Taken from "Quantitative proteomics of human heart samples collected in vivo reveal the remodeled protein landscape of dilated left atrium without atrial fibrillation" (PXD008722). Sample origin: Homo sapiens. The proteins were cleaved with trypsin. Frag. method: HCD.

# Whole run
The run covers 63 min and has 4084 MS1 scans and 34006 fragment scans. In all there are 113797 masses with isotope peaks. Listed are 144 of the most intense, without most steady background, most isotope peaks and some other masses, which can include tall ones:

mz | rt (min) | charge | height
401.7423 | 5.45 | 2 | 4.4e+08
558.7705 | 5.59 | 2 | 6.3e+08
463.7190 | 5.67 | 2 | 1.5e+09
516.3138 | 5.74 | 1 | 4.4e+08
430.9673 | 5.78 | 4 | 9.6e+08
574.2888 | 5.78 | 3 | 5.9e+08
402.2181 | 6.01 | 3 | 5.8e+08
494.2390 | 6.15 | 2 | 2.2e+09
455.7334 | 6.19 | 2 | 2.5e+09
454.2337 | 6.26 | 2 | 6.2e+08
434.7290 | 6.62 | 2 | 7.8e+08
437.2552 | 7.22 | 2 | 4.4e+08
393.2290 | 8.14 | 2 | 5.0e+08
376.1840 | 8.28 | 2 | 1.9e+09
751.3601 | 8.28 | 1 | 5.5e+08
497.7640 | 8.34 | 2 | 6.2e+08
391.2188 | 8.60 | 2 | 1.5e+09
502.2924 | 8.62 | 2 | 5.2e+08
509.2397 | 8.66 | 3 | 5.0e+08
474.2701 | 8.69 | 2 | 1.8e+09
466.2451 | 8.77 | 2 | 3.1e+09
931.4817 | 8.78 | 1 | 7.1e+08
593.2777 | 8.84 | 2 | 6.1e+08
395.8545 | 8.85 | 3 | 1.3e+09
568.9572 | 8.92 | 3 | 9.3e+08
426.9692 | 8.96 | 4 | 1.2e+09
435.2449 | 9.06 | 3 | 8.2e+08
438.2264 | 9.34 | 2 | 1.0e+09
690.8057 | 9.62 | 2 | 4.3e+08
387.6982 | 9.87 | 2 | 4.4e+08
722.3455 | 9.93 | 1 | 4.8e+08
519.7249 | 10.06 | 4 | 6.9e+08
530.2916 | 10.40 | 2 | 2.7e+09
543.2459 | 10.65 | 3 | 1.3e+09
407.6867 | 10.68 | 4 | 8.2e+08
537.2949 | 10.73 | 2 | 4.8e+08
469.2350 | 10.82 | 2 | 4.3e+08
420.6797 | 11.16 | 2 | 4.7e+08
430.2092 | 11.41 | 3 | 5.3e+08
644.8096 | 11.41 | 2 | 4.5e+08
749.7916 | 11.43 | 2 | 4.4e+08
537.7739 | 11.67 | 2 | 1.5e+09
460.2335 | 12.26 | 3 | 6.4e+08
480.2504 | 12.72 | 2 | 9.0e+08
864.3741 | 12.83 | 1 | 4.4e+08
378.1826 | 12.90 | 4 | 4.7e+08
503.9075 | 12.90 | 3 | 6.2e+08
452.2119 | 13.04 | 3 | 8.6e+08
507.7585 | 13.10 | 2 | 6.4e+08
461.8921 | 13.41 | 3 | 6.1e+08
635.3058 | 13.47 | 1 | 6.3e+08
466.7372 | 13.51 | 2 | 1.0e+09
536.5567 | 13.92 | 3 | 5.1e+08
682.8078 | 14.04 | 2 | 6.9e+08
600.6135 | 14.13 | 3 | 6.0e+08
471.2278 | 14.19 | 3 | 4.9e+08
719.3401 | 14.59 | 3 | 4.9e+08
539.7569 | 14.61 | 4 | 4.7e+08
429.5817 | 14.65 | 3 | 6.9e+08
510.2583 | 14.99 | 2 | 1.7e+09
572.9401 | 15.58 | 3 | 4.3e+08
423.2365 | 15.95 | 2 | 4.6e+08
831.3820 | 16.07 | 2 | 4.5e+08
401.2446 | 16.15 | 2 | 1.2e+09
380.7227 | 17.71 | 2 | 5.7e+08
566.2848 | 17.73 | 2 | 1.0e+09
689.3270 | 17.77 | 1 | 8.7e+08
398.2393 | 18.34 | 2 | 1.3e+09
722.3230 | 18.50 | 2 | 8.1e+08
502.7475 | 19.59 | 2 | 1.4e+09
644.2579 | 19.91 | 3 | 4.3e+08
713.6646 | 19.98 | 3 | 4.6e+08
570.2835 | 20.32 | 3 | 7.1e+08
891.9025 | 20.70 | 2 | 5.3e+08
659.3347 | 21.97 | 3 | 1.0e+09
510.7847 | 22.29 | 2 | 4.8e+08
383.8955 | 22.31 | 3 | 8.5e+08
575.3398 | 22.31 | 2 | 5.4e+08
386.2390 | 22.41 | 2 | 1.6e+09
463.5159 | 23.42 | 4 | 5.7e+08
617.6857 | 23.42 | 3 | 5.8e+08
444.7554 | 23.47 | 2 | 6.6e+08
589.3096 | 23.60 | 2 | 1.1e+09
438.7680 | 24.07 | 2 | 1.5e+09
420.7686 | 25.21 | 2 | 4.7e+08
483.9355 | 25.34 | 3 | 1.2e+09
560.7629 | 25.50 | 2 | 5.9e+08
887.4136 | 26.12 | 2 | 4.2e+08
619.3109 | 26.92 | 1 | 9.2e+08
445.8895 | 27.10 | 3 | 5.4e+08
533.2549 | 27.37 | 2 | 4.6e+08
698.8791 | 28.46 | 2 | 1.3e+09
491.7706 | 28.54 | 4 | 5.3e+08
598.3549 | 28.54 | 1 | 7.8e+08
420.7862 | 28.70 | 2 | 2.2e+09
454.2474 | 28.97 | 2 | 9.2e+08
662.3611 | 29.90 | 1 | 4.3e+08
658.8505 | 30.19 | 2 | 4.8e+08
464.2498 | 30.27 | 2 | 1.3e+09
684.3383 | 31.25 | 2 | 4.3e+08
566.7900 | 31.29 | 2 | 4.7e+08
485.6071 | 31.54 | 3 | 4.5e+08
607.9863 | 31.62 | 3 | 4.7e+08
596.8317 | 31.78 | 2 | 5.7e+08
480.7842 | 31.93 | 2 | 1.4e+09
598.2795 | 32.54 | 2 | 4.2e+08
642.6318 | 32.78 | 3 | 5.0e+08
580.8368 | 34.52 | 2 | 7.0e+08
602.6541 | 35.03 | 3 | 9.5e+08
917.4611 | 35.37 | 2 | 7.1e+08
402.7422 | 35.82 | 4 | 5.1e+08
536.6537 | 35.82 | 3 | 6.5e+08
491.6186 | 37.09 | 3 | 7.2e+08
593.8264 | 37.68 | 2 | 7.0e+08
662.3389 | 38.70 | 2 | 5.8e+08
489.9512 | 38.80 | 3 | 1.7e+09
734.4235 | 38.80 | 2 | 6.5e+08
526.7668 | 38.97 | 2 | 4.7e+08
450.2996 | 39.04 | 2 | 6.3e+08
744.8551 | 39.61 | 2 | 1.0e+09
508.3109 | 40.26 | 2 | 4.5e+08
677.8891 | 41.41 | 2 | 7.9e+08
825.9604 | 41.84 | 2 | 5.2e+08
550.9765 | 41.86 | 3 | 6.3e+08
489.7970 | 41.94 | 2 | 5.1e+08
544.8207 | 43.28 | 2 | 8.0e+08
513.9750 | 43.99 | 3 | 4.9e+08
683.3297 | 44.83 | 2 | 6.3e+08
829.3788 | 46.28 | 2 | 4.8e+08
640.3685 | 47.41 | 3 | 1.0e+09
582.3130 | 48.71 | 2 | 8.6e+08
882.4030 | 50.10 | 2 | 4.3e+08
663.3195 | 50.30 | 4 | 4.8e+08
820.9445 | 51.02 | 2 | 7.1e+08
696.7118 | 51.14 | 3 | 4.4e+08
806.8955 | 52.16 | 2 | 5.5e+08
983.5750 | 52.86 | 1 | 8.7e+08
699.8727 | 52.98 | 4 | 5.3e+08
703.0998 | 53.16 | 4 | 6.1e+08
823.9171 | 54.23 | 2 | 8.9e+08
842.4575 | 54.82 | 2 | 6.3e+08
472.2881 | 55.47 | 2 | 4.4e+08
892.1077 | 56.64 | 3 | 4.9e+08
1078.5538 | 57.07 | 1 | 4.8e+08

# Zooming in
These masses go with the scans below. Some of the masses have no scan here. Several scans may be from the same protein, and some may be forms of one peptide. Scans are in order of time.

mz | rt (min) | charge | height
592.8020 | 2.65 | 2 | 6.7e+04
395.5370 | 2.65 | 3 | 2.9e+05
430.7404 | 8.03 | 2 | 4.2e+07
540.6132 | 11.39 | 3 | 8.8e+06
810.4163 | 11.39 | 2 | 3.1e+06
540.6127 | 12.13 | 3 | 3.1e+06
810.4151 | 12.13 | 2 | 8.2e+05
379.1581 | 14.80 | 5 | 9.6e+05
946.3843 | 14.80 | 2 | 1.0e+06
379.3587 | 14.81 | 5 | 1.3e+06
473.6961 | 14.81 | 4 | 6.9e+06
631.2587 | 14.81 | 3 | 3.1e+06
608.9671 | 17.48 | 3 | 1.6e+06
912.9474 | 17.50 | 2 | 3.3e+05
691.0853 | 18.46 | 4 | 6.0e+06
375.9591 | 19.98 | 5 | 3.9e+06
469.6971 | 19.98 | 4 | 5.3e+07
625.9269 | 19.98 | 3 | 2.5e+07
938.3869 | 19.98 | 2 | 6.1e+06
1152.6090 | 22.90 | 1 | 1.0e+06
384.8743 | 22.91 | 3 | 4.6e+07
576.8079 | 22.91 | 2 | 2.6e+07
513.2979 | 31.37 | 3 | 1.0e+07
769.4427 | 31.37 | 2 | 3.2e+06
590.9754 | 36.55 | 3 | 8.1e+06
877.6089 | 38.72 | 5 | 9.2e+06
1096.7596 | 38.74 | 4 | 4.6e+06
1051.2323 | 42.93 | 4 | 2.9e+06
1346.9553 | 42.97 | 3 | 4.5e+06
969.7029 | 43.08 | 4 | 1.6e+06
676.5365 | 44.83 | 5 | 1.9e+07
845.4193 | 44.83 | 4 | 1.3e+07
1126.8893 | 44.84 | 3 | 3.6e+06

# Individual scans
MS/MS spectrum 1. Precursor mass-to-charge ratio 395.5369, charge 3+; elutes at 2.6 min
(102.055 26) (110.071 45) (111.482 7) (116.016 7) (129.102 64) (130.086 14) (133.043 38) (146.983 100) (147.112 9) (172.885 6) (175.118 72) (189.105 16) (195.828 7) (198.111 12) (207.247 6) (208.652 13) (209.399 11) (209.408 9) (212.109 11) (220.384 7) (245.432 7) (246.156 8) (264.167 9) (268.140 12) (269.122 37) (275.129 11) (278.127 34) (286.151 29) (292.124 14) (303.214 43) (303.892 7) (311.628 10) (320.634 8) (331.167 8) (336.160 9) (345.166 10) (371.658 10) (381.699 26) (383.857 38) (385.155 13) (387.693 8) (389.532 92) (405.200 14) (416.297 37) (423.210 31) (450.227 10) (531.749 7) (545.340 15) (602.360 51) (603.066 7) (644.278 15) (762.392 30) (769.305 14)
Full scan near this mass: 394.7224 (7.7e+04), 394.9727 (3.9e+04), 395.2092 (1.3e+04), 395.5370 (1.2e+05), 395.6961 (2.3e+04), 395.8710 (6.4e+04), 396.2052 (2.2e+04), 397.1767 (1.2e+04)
Top hit: ERHC(+57.02)GELKR - almost certain
Protein: Tumor protein D54 (TPD52L2, O43399)
Peak identities: a1 (102.06), imm. H (110.07), imm. C(cam) (133.04), y1 (175.12), y3(2+) (208.65), b3(2+) (212.11), y4-H2O(2+) (264.17), b2-H2O (268.14), b2-NH3 (269.12), b2 (286.15), b4(2+) (292.12), y2 (303.21), b5-H2O(2+) (311.63), b5(2+) (320.63), y6(2+) (381.70), b6(2+) (385.16), p-H2O(3+) (389.53), b3-H2O (405.20), y3 (416.30), b3 (423.21), y7(2+) (450.23), y4 (545.34), y5 (602.36), y6 (762.39), b6 (769.31)

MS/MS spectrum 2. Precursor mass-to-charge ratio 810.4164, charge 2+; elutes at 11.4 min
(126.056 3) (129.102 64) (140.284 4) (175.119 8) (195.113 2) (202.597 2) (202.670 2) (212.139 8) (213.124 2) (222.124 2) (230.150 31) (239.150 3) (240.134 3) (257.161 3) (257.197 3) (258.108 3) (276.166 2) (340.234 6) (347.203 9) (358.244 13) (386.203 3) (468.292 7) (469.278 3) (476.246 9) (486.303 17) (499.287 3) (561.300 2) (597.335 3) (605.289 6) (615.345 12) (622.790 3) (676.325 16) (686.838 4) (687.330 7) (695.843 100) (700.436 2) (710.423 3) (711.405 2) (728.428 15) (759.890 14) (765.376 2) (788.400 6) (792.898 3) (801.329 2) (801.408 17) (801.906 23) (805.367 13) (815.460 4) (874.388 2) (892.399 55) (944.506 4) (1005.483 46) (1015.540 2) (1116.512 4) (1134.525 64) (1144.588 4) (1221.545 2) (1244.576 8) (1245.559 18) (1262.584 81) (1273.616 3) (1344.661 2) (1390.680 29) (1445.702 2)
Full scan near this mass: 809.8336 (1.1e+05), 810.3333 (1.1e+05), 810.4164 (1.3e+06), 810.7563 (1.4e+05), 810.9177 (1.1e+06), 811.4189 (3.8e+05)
Top hit: TKKQELSEAEQ(+0.98)ATR - almost certain
Protein: Complement C3 (C3, P01024)
Peak identities: y1 (175.12), b2-H2O (212.14), b2-NH3 (213.12), b2 (230.15), int. KQ (257.16), int. KK (257.20), int. QE (258.11), y2 (276.17), b3-H2O (340.23), y3 (347.20), b3 (358.24), int. KQE (386.20), b4-H2O (468.29), b4-NH3 (469.28), y4 (476.25), b4 (486.30), int. KQEL (499.29), b5-H2O (597.34), y5 (605.29), b5 (615.35), y11-H2O(2+) (622.79), y6 (676.33), y12-H2O(2+) (686.84), y12-NH3(2+) (687.33), y12(2+) (695.84), a6 (700.44), b6-H2O (710.42), b6-NH3 (711.41), b6 (728.43), y13(2+) (759.89), p-H2O(2+) (801.41), p-NH3(2+) (801.91), y7 (805.37), b7 (815.46), y8-H2O (874.39), y8 (892.40), b8 (944.51), y9 (1005.48), b9 (1015.54), y10-H2O (1116.51), y10 (1134.53), b10 (1144.59), y11-H2O (1244.58), y11-NH3 (1245.56), y11 (1262.58), b11 (1273.62), b12 (1344.66), y12 (1390.68), b13 (1445.70)

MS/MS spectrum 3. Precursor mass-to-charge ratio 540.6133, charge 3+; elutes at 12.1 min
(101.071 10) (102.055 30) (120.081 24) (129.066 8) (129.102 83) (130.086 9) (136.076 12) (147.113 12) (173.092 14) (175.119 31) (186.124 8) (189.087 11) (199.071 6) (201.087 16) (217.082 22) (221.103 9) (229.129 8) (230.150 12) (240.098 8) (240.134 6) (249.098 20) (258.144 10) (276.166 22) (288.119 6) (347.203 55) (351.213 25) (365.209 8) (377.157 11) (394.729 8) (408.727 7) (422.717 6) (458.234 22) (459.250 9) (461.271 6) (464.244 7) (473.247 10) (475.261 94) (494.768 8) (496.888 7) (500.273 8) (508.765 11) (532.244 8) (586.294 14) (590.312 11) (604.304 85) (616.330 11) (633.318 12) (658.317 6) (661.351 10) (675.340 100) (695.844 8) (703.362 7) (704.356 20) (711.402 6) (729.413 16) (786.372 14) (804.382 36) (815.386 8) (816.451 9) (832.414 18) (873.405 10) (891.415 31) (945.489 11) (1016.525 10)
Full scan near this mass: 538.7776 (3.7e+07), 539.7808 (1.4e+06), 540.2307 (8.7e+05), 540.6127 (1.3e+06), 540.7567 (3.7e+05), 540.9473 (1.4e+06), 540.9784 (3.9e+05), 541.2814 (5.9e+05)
Same neutral mass as scan 2, at another charge. A modification may sit on another residue here, which would move the fragments between the two sites. The peaks in common include scan 2's b2, y1, y2, y3 and y12(2+).
Top hit: TKKQ(+0.98)ELSEAEQATR - highly likely
Protein: Complement C3 (C3, P01024)
Peak identities: imm. Q (101.07), imm. E (102.06), int. AT (173.09), y1 (175.12), int. SE-CO (189.09), int. SE-H2O (199.07), int. EA (201.09), int. SE (217.08), y4-H2O(2+) (229.13), b2 (230.15), int. KQ(+0.98) (258.14), y2 (276.17), int. SEA (288.12), y3 (347.20), b6(2+) (365.21), b7(2+) (408.73), y4-NH3 (458.23), b8-H2O(2+) (464.24), b8(2+) (473.25), y4 (475.26), int. KQ(+0.98)EL (500.27), b9(2+) (508.77), y5-H2O (586.29), y5 (604.30), b5 (616.33), y6-NH3 (658.32), y6 (675.34), y12(2+) (695.84), b6-H2O (711.40), b6 (729.41), y7-H2O (786.37), y7 (804.38), b7 (816.45), y8-H2O (873.41), y8 (891.42), b8 (945.49), b9 (1016.53)

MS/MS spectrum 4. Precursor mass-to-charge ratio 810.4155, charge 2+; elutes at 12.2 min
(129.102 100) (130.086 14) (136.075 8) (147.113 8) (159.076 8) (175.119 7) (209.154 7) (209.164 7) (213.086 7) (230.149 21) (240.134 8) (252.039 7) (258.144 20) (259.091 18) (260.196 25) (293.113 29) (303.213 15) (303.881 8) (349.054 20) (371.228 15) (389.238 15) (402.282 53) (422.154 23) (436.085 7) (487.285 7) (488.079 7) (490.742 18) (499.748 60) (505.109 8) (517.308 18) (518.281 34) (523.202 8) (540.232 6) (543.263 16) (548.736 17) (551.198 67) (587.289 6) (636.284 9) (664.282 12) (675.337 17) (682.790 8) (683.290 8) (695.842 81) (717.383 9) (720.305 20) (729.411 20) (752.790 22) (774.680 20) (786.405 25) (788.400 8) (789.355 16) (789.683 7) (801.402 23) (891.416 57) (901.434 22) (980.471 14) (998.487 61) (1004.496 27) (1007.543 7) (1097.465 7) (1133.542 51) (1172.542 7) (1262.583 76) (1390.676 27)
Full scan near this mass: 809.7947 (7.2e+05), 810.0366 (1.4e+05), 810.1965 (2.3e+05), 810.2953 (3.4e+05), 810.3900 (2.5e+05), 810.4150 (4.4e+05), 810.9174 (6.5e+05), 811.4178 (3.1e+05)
The same neutral mass as scan 3, in a different charge state and at about the same time. Recurring here: that scan's b2, b6, y1, y6, y8 and y12(2+).
Top hit: TKKQ(+0.98)ELSEAEQATR - almost certain
Protein: Complement C3 (C3, P01024)
Peak identities: y1 (175.12), b2 (230.15), b4 (487.29), y6 (675.34), y12(2+) (695.84), b6 (729.41), p-H2O(2+) (801.40), y8 (891.42), y9 (1004.50), y10 (1133.54), y11 (1262.58), y12 (1390.68)

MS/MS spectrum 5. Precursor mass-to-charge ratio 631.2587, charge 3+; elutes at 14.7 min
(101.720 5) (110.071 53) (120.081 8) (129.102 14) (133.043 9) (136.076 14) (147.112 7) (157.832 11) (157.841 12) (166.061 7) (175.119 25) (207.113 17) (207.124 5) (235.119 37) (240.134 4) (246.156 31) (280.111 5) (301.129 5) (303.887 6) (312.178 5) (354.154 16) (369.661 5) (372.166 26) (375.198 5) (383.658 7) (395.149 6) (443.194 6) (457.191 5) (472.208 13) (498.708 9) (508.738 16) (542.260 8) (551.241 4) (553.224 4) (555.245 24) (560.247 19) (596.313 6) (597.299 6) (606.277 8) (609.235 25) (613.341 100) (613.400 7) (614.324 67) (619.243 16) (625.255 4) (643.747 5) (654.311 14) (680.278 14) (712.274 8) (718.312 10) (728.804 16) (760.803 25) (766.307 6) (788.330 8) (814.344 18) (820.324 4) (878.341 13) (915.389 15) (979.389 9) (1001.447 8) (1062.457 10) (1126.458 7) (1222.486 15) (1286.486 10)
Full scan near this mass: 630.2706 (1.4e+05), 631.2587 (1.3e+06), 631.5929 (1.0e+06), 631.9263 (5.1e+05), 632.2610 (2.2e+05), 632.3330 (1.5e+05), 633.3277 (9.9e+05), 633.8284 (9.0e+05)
Top hit: AYHPHC(+57.02)FTC(+57.02)VM(+15.99)C(+57.02)HR - almost certain
Protein: Lipoma-preferred partner (LPP, Q93052)
Peak identities: imm. H (110.07), imm. F (120.08), imm. C(cam) (133.04), imm. Y (136.08), y1 (175.12), a2 (207.11), y2 (312.18), b3-H2O (354.15), b3 (372.17), b6(2+) (383.66), int. PHC(+57.02) (395.15), b7(2+) (457.19), y3 (472.21), b8-H2O(2+) (498.71), y12(3+) (553.22), y4-CH4SO (555.25), b5 (606.28), y4 (619.24), p-H2O(3+) (625.26), y9(2+) (643.75), y5-CH4SO (654.31), y10-CH4SO(2+) (680.28), y10(2+) (712.27), y5 (718.31), y11-CH4SO(2+) (728.80), y11(2+) (760.80), b6 (766.31), y6-CH4SO (814.34), y12-H2O(2+) (820.32), y6 (878.34), y7-CH4SO (915.39), y7 (979.39), y8-CH4SO (1062.46), y8 (1126.46), y9-CH4SO (1222.49), y9 (1286.49)

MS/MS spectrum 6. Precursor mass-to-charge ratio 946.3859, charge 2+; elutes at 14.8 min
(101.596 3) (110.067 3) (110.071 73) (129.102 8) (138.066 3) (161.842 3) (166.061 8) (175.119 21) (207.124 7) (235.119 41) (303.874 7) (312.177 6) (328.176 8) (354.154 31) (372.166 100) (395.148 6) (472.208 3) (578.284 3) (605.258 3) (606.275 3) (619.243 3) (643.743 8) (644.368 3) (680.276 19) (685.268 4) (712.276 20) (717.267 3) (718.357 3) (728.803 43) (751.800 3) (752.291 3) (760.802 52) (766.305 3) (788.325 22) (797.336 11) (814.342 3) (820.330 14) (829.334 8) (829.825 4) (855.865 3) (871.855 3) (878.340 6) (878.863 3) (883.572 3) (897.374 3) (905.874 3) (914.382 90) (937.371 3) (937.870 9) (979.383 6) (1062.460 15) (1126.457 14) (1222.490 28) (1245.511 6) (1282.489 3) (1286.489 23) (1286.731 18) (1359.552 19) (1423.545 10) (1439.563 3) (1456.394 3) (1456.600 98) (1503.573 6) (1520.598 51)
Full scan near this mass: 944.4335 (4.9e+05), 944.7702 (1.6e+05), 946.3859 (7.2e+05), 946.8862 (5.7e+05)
The same neutral mass as scan 5, in a different charge state and at about the same time. The peaks in common include that scan's y4, y6, y7, y8, y9, y9(2+), y10(2+) and y11(2+).
Top hit: AYHPHC(+57.02)FTC(+57.02)VM(+15.99)C(+57.02)HR - almost certain
Protein: Lipoma-preferred partner (LPP, Q93052)
Peak identities: imm. H (110.07), y1 (175.12), int. HP-CO (207.12), int. HP (235.12), y2 (312.18), b3-H2O (354.15), b3 (372.17), int. PHC(+57.02) (395.15), y3 (472.21), a5 (578.28), b5 (606.28), y4 (619.24), y9(2+) (643.74), y10-CH4SO(2+) (680.28), y10(2+) (712.28), y11-CH4SO(2+) (728.80), y11-H2O(2+) (751.80), y11-NH3(2+) (752.29), y11(2+) (760.80), b6 (766.31), y12-CH4SO(2+) (797.34), y6-CH4SO (814.34), y12-H2O(2+) (820.33), y12(2+) (829.33), y6 (878.34), p-CH4SO(2+) (914.38), p-H2O(2+) (937.37), p-NH3(2+) (937.87), y7 (979.38), y8-CH4SO (1062.46), y8 (1126.46), y9-CH4SO (1222.49), y9 (1286.49), y10-CH4SO (1359.55), y10 (1423.55), y11-CH4SO (1456.60), y11-NH3 (1503.57), y11 (1520.60)

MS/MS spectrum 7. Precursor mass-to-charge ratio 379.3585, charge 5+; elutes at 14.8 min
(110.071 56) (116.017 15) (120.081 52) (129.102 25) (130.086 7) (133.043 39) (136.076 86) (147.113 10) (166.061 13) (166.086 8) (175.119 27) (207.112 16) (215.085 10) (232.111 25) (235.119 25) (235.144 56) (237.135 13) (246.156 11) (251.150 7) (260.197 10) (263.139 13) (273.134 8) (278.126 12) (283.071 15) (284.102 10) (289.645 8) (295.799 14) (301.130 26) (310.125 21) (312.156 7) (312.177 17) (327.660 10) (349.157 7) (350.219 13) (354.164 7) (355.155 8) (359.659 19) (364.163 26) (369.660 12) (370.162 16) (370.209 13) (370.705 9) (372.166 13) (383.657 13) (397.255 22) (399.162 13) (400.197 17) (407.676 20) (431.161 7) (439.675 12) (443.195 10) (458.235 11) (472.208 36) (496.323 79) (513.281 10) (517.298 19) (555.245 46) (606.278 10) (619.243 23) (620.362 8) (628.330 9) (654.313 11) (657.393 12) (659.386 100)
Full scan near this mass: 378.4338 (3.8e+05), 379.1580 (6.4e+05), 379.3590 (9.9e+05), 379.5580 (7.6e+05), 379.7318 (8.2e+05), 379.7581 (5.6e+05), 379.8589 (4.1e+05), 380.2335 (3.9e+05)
Top hit: AYHPHC(+57.02)FTC(+57.02)VM(+15.99)C(+57.02)HR selected as M+1 - almost certain
Protein: Lipoma-preferred partner (LPP, Q93052)
Peak identities: imm. H (110.07), imm. F (120.08), imm. C(cam) (133.04), imm. Y (136.08), y1 (175.12), a2 (207.11), y4-CH4SO(2+) (278.13), y4(2+) (310.13), y2 (312.18), y5-CH4SO(2+) (327.66), y5(2+) (359.66), b3 (372.17), b6(2+) (383.66), y6-CH4SO(2+) (407.68), y6-NH3(2+) (431.16), y6(2+) (439.68), y3 (472.21), y4-CH4SO (555.25), b5 (606.28), y4 (619.24), y5-CH4SO (654.31)

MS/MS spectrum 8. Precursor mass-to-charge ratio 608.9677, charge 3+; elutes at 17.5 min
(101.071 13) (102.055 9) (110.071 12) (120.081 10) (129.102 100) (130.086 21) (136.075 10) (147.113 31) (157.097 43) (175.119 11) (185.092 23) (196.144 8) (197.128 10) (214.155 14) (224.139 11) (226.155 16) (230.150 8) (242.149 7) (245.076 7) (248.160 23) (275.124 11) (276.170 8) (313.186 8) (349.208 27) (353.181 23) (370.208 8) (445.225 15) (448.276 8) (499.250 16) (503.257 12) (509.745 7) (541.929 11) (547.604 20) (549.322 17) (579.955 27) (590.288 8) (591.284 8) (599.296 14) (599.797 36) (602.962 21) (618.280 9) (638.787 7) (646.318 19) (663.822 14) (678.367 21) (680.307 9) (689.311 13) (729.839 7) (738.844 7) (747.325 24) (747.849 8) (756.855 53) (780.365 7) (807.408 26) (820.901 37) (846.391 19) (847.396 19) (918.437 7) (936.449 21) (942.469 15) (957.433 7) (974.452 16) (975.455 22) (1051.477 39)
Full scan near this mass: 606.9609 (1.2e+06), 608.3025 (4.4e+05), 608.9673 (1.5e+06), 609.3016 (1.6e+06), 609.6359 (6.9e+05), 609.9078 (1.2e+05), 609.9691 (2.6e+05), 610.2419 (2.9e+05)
Top hit: SPKGEFKDEEETVTTK - almost certain
Protein: Clathrin interactor 1 (CLINT1, Q14677)
Peak identities: imm. E (102.06), imm. F (120.08), y1-H2O (129.10), y1-NH3 (130.09), y1 (147.11), b3(2+) (157.10), b2 (185.09), int. PK (226.16), y2-H2O (230.15), int. DE (245.08), y2 (248.16), int. FK (276.17), b3 (313.19), y3 (349.21), b4-NH3 (353.18), b4 (370.21), b8(2+) (445.23), y4 (448.28), b5 (499.25), b9(2+) (509.75), y14(3+) (547.60), y5 (549.32), y15(3+) (579.96), y10(2+) (590.29), p-H2O(3+) (602.96), b11(2+) (638.79), b6 (646.32), y11(2+) (663.82), y6 (678.37), b12-H2O(2+) (680.31), b12(2+) (689.31), b13-H2O(2+) (729.84), b13(2+) (738.84), y13-H2O(2+) (747.85), y13(2+) (756.86), b14-H2O(2+) (780.37), y7 (807.41), y14(2+) (820.90), y8-H2O (918.44), y8 (936.45), y9 (1051.48)

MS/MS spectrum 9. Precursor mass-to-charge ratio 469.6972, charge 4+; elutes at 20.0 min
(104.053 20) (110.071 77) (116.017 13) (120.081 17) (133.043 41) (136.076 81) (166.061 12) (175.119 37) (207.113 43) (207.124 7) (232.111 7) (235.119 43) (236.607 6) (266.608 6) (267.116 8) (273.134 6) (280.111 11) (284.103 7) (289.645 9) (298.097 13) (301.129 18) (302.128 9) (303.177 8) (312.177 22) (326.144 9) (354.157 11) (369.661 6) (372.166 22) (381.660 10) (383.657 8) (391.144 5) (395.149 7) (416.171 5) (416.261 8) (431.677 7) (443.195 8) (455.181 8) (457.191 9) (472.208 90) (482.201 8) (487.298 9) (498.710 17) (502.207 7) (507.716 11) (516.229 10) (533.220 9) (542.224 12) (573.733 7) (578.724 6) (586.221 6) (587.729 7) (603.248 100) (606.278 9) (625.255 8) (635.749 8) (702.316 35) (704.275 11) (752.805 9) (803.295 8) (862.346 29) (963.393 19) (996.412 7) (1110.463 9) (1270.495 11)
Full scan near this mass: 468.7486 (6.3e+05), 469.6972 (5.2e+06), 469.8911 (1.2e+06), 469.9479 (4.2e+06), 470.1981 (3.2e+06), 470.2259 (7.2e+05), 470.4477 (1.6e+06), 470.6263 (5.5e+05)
Compared with scan 5, this peptide measures about 15.99 Da lighter. The peaks in common include that scan's b3, b5, b6(2+), b7(2+), y1, y2 and y3. Moved by the same mass: scan 5's y4 to 603.25, y5 to 702.32, y6 to 862.35, y7 to 963.39, y8 to 1110.46.
Top hit: AYHPHC(+57.02)FTC(+57.02)VMC(+57.02)HR - almost certain
Protein: Lipoma-preferred partner (LPP, Q93052)
Peak identities: imm. M (104.05), imm. H (110.07), imm. F (120.08), imm. C(cam) (133.04), imm. Y (136.08), y1 (175.12), a2 (207.11), int. HP-CO (207.12), int. HP (235.12), y3(2+) (236.61), int. YH-CO (273.13), int. HC(+57.02) (298.10), int. YH (301.13), y4(2+) (302.13), y2 (312.18), b3-H2O (354.16), b3 (372.17), b6(2+) (383.66), int. C(+57.02)VM (391.14), int. PHC(+57.02) (395.15), y6(2+) (431.68), y3-NH3 (455.18), b7(2+) (457.19), y3 (472.21), y7(2+) (482.20), b8-H2O(2+) (498.71), y11(3+) (502.21), b8(2+) (507.72), b9-H2O(2+) (578.72), y4-NH3 (586.22), b9(2+) (587.73), y4 (603.25), b5 (606.28), y9(2+) (635.75), y5 (702.32), y10(2+) (704.28), y11(2+) (752.81), int. PHC(+57.02)FTC(+57.02) (803.30), y6 (862.35), y7 (963.39), b8-H2O (996.41), y8 (1110.46), y9 (1270.50)

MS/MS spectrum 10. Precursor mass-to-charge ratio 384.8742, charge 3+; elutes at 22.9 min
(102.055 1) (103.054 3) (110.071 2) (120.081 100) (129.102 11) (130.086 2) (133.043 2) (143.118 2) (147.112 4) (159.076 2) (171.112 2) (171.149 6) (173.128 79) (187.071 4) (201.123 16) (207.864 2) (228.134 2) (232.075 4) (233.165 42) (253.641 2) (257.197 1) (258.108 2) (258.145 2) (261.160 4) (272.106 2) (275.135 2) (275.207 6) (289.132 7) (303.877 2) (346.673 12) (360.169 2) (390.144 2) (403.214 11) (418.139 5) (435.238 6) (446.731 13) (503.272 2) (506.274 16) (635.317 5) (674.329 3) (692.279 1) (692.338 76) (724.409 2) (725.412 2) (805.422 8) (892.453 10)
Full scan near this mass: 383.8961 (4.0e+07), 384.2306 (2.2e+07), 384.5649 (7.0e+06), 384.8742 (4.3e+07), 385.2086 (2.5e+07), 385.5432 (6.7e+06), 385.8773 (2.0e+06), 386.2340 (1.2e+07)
Top hit: FISLGEAC(+57.02)KK - almost certain
Protein: Complement C3 (C3, P01024)
Peak identities: imm. E (102.06), imm. F (120.08), y1-H2O (129.10), y1-NH3 (130.09), imm. C(cam) (133.04), int. LG-CO (143.12), y1 (147.11), int. GE-CO (159.08), int. LG (171.11), int. IS-CO (173.13), int. GE (187.07), int. IS (201.12), int. AC(+57.02) (232.08), a2 (233.17), y4(2+) (253.64), y2-H2O (257.20), int. GEA (258.11), int. SLG (258.15), b2 (261.16), y2 (275.21), int. C(+57.02)K (289.13), y6(2+) (346.67), int. AC(+57.02)K (360.17), y7(2+) (403.21), int. GEAC(+57.02) (418.14), y3 (435.24), y8(2+) (446.73), y9(2+) (503.27), y4 (506.27), y5 (635.32), y6-H2O (674.33), y6 (692.34), y7 (805.42), y8 (892.45)

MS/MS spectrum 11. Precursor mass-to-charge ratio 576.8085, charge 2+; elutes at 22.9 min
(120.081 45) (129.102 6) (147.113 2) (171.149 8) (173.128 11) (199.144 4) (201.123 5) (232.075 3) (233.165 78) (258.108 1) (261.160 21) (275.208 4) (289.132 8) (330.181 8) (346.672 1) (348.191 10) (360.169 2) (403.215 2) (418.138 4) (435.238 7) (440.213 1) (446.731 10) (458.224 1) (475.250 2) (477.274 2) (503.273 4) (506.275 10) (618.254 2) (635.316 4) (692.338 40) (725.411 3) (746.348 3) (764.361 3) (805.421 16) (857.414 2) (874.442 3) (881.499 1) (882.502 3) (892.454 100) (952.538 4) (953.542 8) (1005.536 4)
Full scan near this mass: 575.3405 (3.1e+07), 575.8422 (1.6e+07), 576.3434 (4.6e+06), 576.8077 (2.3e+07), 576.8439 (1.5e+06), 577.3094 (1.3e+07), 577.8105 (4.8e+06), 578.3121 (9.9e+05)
The same neutral mass as scan 10, at another charge and at about the same time. Shared peaks include that scan's y5, y6, y6(2+), y7, y7(2+), y8, y8(2+) and y9(2+).
Top hit: FISLGEAC(+57.02)KK - almost certain
Protein: Complement C3 (C3, P01024)
Peak identities: imm. F (120.08), y1-H2O (129.10), y1 (147.11), int. IS-CO (173.13), int. IS (201.12), int. AC(+57.02) (232.08), a2 (233.17), int. GEA (258.11), b2 (261.16), y2 (275.21), int. C(+57.02)K (289.13), b3-H2O (330.18), y6(2+) (346.67), b3 (348.19), int. AC(+57.02)K (360.17), y7(2+) (403.22), int. GEAC(+57.02) (418.14), y3 (435.24), y8(2+) (446.73), y9(2+) (503.27), y4 (506.28), y5 (635.32), y6 (692.34), y7 (805.42), y8-H2O (874.44), y8 (892.45), y9 (1005.54)

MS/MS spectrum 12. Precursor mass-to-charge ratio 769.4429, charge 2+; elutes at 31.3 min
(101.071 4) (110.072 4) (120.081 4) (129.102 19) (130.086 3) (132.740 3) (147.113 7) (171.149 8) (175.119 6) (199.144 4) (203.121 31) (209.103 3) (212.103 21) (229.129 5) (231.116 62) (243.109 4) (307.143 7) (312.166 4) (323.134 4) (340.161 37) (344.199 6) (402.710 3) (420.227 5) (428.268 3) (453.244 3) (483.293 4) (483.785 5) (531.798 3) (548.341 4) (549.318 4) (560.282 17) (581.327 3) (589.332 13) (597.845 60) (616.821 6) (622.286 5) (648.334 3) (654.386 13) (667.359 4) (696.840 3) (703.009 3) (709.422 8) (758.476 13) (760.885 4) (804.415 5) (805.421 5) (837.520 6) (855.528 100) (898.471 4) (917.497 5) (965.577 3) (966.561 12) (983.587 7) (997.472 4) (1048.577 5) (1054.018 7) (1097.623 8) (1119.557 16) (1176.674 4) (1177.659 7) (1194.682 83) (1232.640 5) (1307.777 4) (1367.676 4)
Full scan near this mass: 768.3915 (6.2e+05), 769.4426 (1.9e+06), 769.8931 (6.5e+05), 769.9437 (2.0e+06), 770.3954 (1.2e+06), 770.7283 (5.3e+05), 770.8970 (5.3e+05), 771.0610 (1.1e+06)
Top hit: MVIPNQPPLTATKK - almost certain
Protein: Lipoma-preferred partner (LPP, Q93052)
Peak identities: imm. Q (101.07), y1-H2O (129.10), y1-NH3 (130.09), y1 (147.11), a2 (203.12), int. PN (212.10), b2 (231.12), int. NQ (243.11), int. PNQ (340.16), b3 (344.20), y8(2+) (428.27), int. IPNQ (453.24), y9-H2O(2+) (483.29), y9-NH3(2+) (483.79), y5 (548.34), y10(2+) (549.32), int. PPLTAT (581.33), y11-NH3(2+) (589.33), y11(2+) (597.85), y12(2+) (654.39), y7 (758.48), y8-H2O (837.52), y8 (855.53), y9-H2O (965.58), y9-NH3 (966.56), y9 (983.59), y10 (1097.62), y11-H2O (1176.67), y11-NH3 (1177.66), y11 (1194.68), y12 (1307.78)

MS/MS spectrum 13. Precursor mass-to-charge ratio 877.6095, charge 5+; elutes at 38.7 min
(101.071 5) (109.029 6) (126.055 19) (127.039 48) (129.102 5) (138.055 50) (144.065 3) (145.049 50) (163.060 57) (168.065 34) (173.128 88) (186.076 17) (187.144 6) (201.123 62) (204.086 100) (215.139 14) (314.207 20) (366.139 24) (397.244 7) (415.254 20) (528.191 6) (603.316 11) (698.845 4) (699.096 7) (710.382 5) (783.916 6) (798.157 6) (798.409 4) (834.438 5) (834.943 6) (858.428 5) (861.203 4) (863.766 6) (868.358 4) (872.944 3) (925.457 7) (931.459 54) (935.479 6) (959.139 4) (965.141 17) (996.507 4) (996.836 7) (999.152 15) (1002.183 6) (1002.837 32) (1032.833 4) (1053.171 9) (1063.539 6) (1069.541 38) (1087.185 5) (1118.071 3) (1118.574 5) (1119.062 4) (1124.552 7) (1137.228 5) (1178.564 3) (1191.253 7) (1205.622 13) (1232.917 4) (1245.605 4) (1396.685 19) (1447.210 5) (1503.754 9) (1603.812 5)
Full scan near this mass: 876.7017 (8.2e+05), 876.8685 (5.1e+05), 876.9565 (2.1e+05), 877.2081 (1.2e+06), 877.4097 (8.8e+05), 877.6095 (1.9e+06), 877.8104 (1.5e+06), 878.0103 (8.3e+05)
Top hit: TVLTPATNHMGN(+1378.48)VTFTIPANREFKSEK selected as M+2 - highly likely
Protein: Complement C3 (C3, P01024)
Peak identities: y1-H2O (129.10), ox HexNAc fragment (138.06), ox HexNAc fragment (144.07), ox HexNAc-2H2O (168.07), a2 (173.13), ox HexNAc-H2O (186.08), int. LT-CO (187.14), b2 (201.12), ox HexNAc (204.09), int. LT (215.14), b3 (314.21), ox HexHexNAc (366.14), b4-H2O (397.24), b4 (415.25), ox Hex2HexNAc (528.19), y10(2+) (603.32), y12(2+) (710.38), y13(2+) (783.92), y14(2+) (834.44), y14(2+) iso1 (834.94), y23(3+) (863.77), Y1(3+) (1069.54), Y2(3+) (1137.23), Y3(3+) (1191.25), y10 (1205.62), Y1(2+) (1603.81)

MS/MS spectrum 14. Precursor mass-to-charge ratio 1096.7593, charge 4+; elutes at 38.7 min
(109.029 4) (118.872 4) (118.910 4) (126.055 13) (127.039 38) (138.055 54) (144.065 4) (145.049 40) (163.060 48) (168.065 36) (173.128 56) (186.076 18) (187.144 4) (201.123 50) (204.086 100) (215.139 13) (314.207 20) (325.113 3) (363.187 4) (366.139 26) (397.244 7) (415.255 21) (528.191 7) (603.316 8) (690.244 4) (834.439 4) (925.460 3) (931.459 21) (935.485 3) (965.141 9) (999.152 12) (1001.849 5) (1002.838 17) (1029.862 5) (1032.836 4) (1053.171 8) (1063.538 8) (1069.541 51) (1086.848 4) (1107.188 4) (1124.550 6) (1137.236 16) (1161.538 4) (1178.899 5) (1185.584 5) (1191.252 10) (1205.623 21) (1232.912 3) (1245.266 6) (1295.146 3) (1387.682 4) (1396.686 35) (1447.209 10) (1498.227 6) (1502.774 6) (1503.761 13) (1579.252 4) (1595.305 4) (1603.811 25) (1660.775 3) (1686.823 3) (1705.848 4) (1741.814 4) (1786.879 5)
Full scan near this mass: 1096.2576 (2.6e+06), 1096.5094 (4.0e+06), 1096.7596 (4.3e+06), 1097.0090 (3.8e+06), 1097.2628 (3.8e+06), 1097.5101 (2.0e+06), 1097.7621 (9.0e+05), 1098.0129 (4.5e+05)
Top hit: TVLTPATNHMGN(+1378.48)VTFTIPANREFKSEK selected as M+2 - highly likely
Protein: Complement C3 (C3, P01024)
Peak identities: ox HexNAc fragment (138.06), ox HexNAc fragment (144.07), ox HexNAc-2H2O (168.07), a2 (173.13), ox HexNAc-H2O (186.08), int. LT-CO (187.14), b2 (201.12), ox HexNAc (204.09), int. LT (215.14), b3 (314.21), y3 (363.19), ox HexHexNAc (366.14), b4-H2O (397.24), b4 (415.26), ox Hex2HexNAc (528.19), y10(2+) (603.32), y14(2+) (834.44), b9 (935.49), Y0(3+) (1001.85), Y1(3+) (1069.54), Y2(3+) (1137.24), Y3(3+) (1191.25), y10 (1205.62), Y4(3+) (1245.27), y23(2+) (1295.15), Y1(2+) (1603.81)

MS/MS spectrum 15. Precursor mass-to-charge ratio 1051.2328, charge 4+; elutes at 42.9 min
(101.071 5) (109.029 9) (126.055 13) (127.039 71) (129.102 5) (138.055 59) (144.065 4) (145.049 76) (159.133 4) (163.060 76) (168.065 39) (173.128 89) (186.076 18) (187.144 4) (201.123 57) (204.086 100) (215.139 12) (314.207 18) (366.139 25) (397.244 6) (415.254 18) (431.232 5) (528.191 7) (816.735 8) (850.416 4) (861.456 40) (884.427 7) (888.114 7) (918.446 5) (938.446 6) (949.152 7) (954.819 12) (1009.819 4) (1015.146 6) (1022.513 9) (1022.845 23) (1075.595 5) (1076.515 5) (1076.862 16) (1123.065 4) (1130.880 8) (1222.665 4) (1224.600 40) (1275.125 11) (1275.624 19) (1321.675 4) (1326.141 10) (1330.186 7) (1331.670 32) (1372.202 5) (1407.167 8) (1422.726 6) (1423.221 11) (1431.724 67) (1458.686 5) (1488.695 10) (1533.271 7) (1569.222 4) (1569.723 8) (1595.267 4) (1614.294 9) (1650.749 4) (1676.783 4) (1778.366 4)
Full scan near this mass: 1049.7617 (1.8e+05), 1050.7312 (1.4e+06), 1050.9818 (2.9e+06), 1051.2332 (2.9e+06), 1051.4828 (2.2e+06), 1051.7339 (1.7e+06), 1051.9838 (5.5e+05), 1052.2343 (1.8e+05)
Top hit: TVLTPATNHMGN(+1540.53)VTFTIPANREFK selected as M+2 - highly likely
Protein: Complement C3 (C3, P01024)
Peak identities: y1-H2O (129.10), ox HexNAc fragment (138.06), ox HexNAc fragment (144.07), ox HexNAc-2H2O (168.07), a2 (173.13), ox HexNAc-H2O (186.08), int. LT-CO (187.14), b2 (201.12), ox HexNAc (204.09), int. LT (215.14), b3 (314.21), ox HexHexNAc (366.14), b4-H2O (397.24), b4 (415.25), y7(2+) (431.23), ox Hex2HexNAc (528.19), y7 (861.46), Y1(3+) (954.82), Y2(3+) (1022.51), Y2(3+) iso1 (1022.85), y9 (1075.60), y20(2+) (1123.07), y10 (1222.67), Y0(2+) (1330.19), Y1(2+) (1431.72), Y2(2+) (1533.27), Y3(2+) (1614.29)

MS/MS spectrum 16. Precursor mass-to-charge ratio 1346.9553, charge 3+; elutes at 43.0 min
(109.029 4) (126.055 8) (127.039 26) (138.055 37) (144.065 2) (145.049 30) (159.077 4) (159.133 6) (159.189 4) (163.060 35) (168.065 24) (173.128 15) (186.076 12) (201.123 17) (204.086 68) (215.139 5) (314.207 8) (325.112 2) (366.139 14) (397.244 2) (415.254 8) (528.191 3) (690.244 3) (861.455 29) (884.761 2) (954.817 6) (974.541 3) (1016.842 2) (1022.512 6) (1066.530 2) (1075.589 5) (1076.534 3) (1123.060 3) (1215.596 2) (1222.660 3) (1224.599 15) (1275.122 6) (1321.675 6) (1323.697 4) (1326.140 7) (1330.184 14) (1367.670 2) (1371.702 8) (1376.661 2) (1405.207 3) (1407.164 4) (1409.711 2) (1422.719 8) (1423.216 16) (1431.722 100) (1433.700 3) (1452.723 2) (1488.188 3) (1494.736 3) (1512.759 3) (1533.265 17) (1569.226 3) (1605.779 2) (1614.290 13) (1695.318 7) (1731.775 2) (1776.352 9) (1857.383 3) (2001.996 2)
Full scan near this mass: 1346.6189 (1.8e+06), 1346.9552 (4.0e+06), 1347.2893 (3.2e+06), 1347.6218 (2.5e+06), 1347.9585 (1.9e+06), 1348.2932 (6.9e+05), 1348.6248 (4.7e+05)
Top hit: TVLTPATNHMGN(+1378.48)VTFTIPANREFK selected as M+1 - highly likely
Protein: Complement C3 (C3, P01024)
Peak identities: ox HexNAc fragment (138.06), ox HexNAc fragment (144.07), ox HexNAc-2H2O (168.07), a2 (173.13), ox HexNAc-H2O (186.08), b2 (201.12), ox HexNAc (204.09), int. LT (215.14), b3 (314.21), ox HexHexNAc (366.14), b4-H2O (397.24), b4 (415.25), ox Hex2HexNAc (528.19), y7 (861.46), Y1(3+) (954.82), y8 (974.54), Y2(3+) (1022.51), b10 (1066.53), y9 (1075.59), Y3(3+) (1076.53), y20(2+) (1123.06), y10 (1222.66), y11 (1323.70), Y0(2+) (1330.18), Y1(2+) (1431.72), Y2(2+) (1533.27), Y3(2+) (1614.29), Y4(2+) (1695.32), Y5(2+) (1776.35)

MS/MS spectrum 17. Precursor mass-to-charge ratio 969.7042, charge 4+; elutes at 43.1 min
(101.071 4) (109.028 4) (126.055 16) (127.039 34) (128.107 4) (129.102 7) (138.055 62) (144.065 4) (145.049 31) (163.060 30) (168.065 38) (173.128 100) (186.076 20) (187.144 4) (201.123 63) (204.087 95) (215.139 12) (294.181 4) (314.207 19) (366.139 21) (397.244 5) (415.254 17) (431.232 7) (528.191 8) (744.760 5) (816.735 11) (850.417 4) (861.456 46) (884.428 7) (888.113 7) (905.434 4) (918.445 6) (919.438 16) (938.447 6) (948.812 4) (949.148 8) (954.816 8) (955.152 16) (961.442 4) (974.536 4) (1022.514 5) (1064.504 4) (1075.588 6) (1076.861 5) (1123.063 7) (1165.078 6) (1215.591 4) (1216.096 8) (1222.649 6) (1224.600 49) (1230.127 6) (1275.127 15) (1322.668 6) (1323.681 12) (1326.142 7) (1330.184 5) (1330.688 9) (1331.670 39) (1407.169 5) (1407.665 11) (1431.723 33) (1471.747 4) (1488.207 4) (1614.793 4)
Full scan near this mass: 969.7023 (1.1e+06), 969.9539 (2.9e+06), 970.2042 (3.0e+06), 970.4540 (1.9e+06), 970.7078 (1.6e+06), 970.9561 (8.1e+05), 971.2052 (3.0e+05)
Top hit: TVLTPATNHMGN(+1216.42)VTFTIPANREFK - highly likely
Protein: Complement C3 (C3, P01024)
Peak identities: y1-H2O (129.10), ox HexNAc fragment (138.06), ox HexNAc fragment (144.07), ox HexNAc-2H2O (168.07), a2 (173.13), ox HexNAc-H2O (186.08), int. LT-CO (187.14), b2 (201.12), ox HexNAc (204.09), int. LT (215.14), y2 (294.18), b3 (314.21), ox HexHexNAc (366.14), b4-H2O (397.24), b4 (415.25), y7(2+) (431.23), ox Hex2HexNAc (528.19), y7 (861.46), Y1(3+) (954.82), Y1(3+) iso1 (955.15), y8 (974.54), Y2(3+) (1022.51), y9 (1075.59), y20(2+) (1123.06), y21-NH3(2+) (1165.08), y10 (1222.65), y22(2+) (1230.13), Y0(2+) (1330.18), Y0(2+) iso1 (1330.69), Y1(2+) (1431.72)

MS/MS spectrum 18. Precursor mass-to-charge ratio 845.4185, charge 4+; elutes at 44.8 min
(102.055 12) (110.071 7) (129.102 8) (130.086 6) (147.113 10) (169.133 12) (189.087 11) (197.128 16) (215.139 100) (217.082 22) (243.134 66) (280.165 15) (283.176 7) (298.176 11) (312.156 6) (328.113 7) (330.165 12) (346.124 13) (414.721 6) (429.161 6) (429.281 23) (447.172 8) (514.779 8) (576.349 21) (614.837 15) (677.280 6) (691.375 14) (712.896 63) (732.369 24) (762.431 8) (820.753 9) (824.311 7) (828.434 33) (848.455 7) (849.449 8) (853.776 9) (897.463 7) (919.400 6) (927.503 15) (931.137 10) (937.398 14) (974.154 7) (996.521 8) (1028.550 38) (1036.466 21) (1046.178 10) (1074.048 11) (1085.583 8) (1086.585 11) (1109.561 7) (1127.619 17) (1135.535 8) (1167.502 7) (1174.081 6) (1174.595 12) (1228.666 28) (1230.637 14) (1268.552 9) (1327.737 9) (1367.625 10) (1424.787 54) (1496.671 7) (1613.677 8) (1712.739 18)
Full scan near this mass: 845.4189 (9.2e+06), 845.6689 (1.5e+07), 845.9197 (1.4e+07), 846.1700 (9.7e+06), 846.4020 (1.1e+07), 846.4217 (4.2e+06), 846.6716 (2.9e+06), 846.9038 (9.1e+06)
Top hit: LESEETMVLEAHDAQGDVPVTVTVHDFPGKK - almost certain
Protein: Complement C3 (C3, P01024)
Peak identities: imm. E (102.06), imm. H (110.07), y1-H2O (129.10), y1-NH3 (130.09), y1 (147.11), int. VP-CO (169.13), int. ES-CO (189.09), int. VP (197.13), a2 (215.14), int. ES (217.08), b2 (243.13), y5-NH3(2+) (280.17), int. PGK (283.18), int. PVT (298.18), b3-H2O (312.16), int. ESE-H2O (328.11), b3 (330.17), int. ESE (346.12), y7(2+) (414.72), y4 (429.28), int. SEET (447.17), y9(2+) (514.78), y5 (576.35), y11(2+) (614.84), y6 (691.38), y13(2+) (712.90), y14(2+) (762.43), y23(3+) (820.75), y7 (828.43), y16(2+) (848.46), y24(3+) (853.78), y25(3+) (897.46), b8 (919.40), y8 (927.50), y26(3+) (931.14), y27(3+) (974.15), y9 (1028.55), y29(3+) (1046.18), y20(2+) (1074.05), y21(2+) (1109.56), y10 (1127.62), y22(2+) (1174.08), y11 (1228.67), y23(2+) (1230.64), y12 (1327.74), y13 (1424.79)

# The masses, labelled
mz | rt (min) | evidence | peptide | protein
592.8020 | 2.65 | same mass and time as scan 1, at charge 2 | ERHC(+57.02)GELKR | TPD52L2
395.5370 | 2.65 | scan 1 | ERHC(+57.02)GELKR | TPD52L2
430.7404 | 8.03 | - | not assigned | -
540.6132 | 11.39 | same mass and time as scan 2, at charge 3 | TKKQELSEAEQ(+0.98)ATR | C3
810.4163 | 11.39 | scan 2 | TKKQELSEAEQ(+0.98)ATR | C3
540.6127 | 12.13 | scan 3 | TKKQ(+0.98)ELSEAEQATR | C3
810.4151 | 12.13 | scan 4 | TKKQ(+0.98)ELSEAEQATR | C3
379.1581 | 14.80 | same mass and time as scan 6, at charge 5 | AYHPHC(+57.02)FTC(+57.02)VM(+15.99)C(+57.02)HR | LPP
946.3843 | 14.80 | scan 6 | AYHPHC(+57.02)FTC(+57.02)VM(+15.99)C(+57.02)HR | LPP
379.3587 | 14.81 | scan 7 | AYHPHC(+57.02)FTC(+57.02)VM(+15.99)C(+57.02)HR selected as M+1 | LPP
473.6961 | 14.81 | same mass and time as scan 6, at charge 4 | AYHPHC(+57.02)FTC(+57.02)VM(+15.99)C(+57.02)HR | LPP
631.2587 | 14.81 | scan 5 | AYHPHC(+57.02)FTC(+57.02)VM(+15.99)C(+57.02)HR | LPP
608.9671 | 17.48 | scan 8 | SPKGEFKDEEETVTTK | CLINT1
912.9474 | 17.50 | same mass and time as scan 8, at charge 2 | SPKGEFKDEEETVTTK | CLINT1
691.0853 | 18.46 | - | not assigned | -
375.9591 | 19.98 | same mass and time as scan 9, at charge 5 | AYHPHC(+57.02)FTC(+57.02)VMC(+57.02)HR | LPP
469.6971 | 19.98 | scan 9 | AYHPHC(+57.02)FTC(+57.02)VMC(+57.02)HR | LPP
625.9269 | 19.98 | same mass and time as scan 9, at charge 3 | AYHPHC(+57.02)FTC(+57.02)VMC(+57.02)HR | LPP
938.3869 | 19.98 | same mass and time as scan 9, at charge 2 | AYHPHC(+57.02)FTC(+57.02)VMC(+57.02)HR | LPP
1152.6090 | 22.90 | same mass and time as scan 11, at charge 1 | FISLGEAC(+57.02)KK | C3
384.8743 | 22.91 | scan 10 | FISLGEAC(+57.02)KK | C3
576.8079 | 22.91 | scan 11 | FISLGEAC(+57.02)KK | C3
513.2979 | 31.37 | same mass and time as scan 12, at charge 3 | MVIPNQPPLTATKK | LPP
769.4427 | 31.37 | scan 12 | MVIPNQPPLTATKK | LPP
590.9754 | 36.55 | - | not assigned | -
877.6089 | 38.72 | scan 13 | TVLTPATNHMGN(+1378.48)VTFTIPANREFKSEK selected as M+2 | C3
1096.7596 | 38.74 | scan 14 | TVLTPATNHMGN(+1378.48)VTFTIPANREFKSEK selected as M+2 | C3
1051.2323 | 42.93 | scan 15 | TVLTPATNHMGN(+1540.53)VTFTIPANREFK selected as M+2 | C3
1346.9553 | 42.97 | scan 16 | TVLTPATNHMGN(+1378.48)VTFTIPANREFK selected as M+1 | C3
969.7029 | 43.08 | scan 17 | TVLTPATNHMGN(+1216.42)VTFTIPANREFK | C3
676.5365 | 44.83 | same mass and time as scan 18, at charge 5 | LESEETMVLEAHDAQGDVPVTVTVHDFPGKK | C3
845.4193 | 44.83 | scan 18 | LESEETMVLEAHDAQGDVPVTVTVHDFPGKK | C3
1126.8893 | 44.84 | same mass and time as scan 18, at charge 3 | LESEETMVLEAHDAQGDVPVTVTVHDFPGKK | C3

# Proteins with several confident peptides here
- Scans 2, 3, 4, 10, 11, 13, 14, 15, 16, 17 and 18: 5 peptides of Complement C3 (C3, P01024). These scans cover residues 36-66, 74-100, 426-439 and 713-722 of its 1663 residues.
- Scans 5, 6, 7, 9 and 12: 2 peptides of Lipoma-preferred partner (LPP, Q93052). These scans cover residues 164-177 and 494-507 of its 612 residues.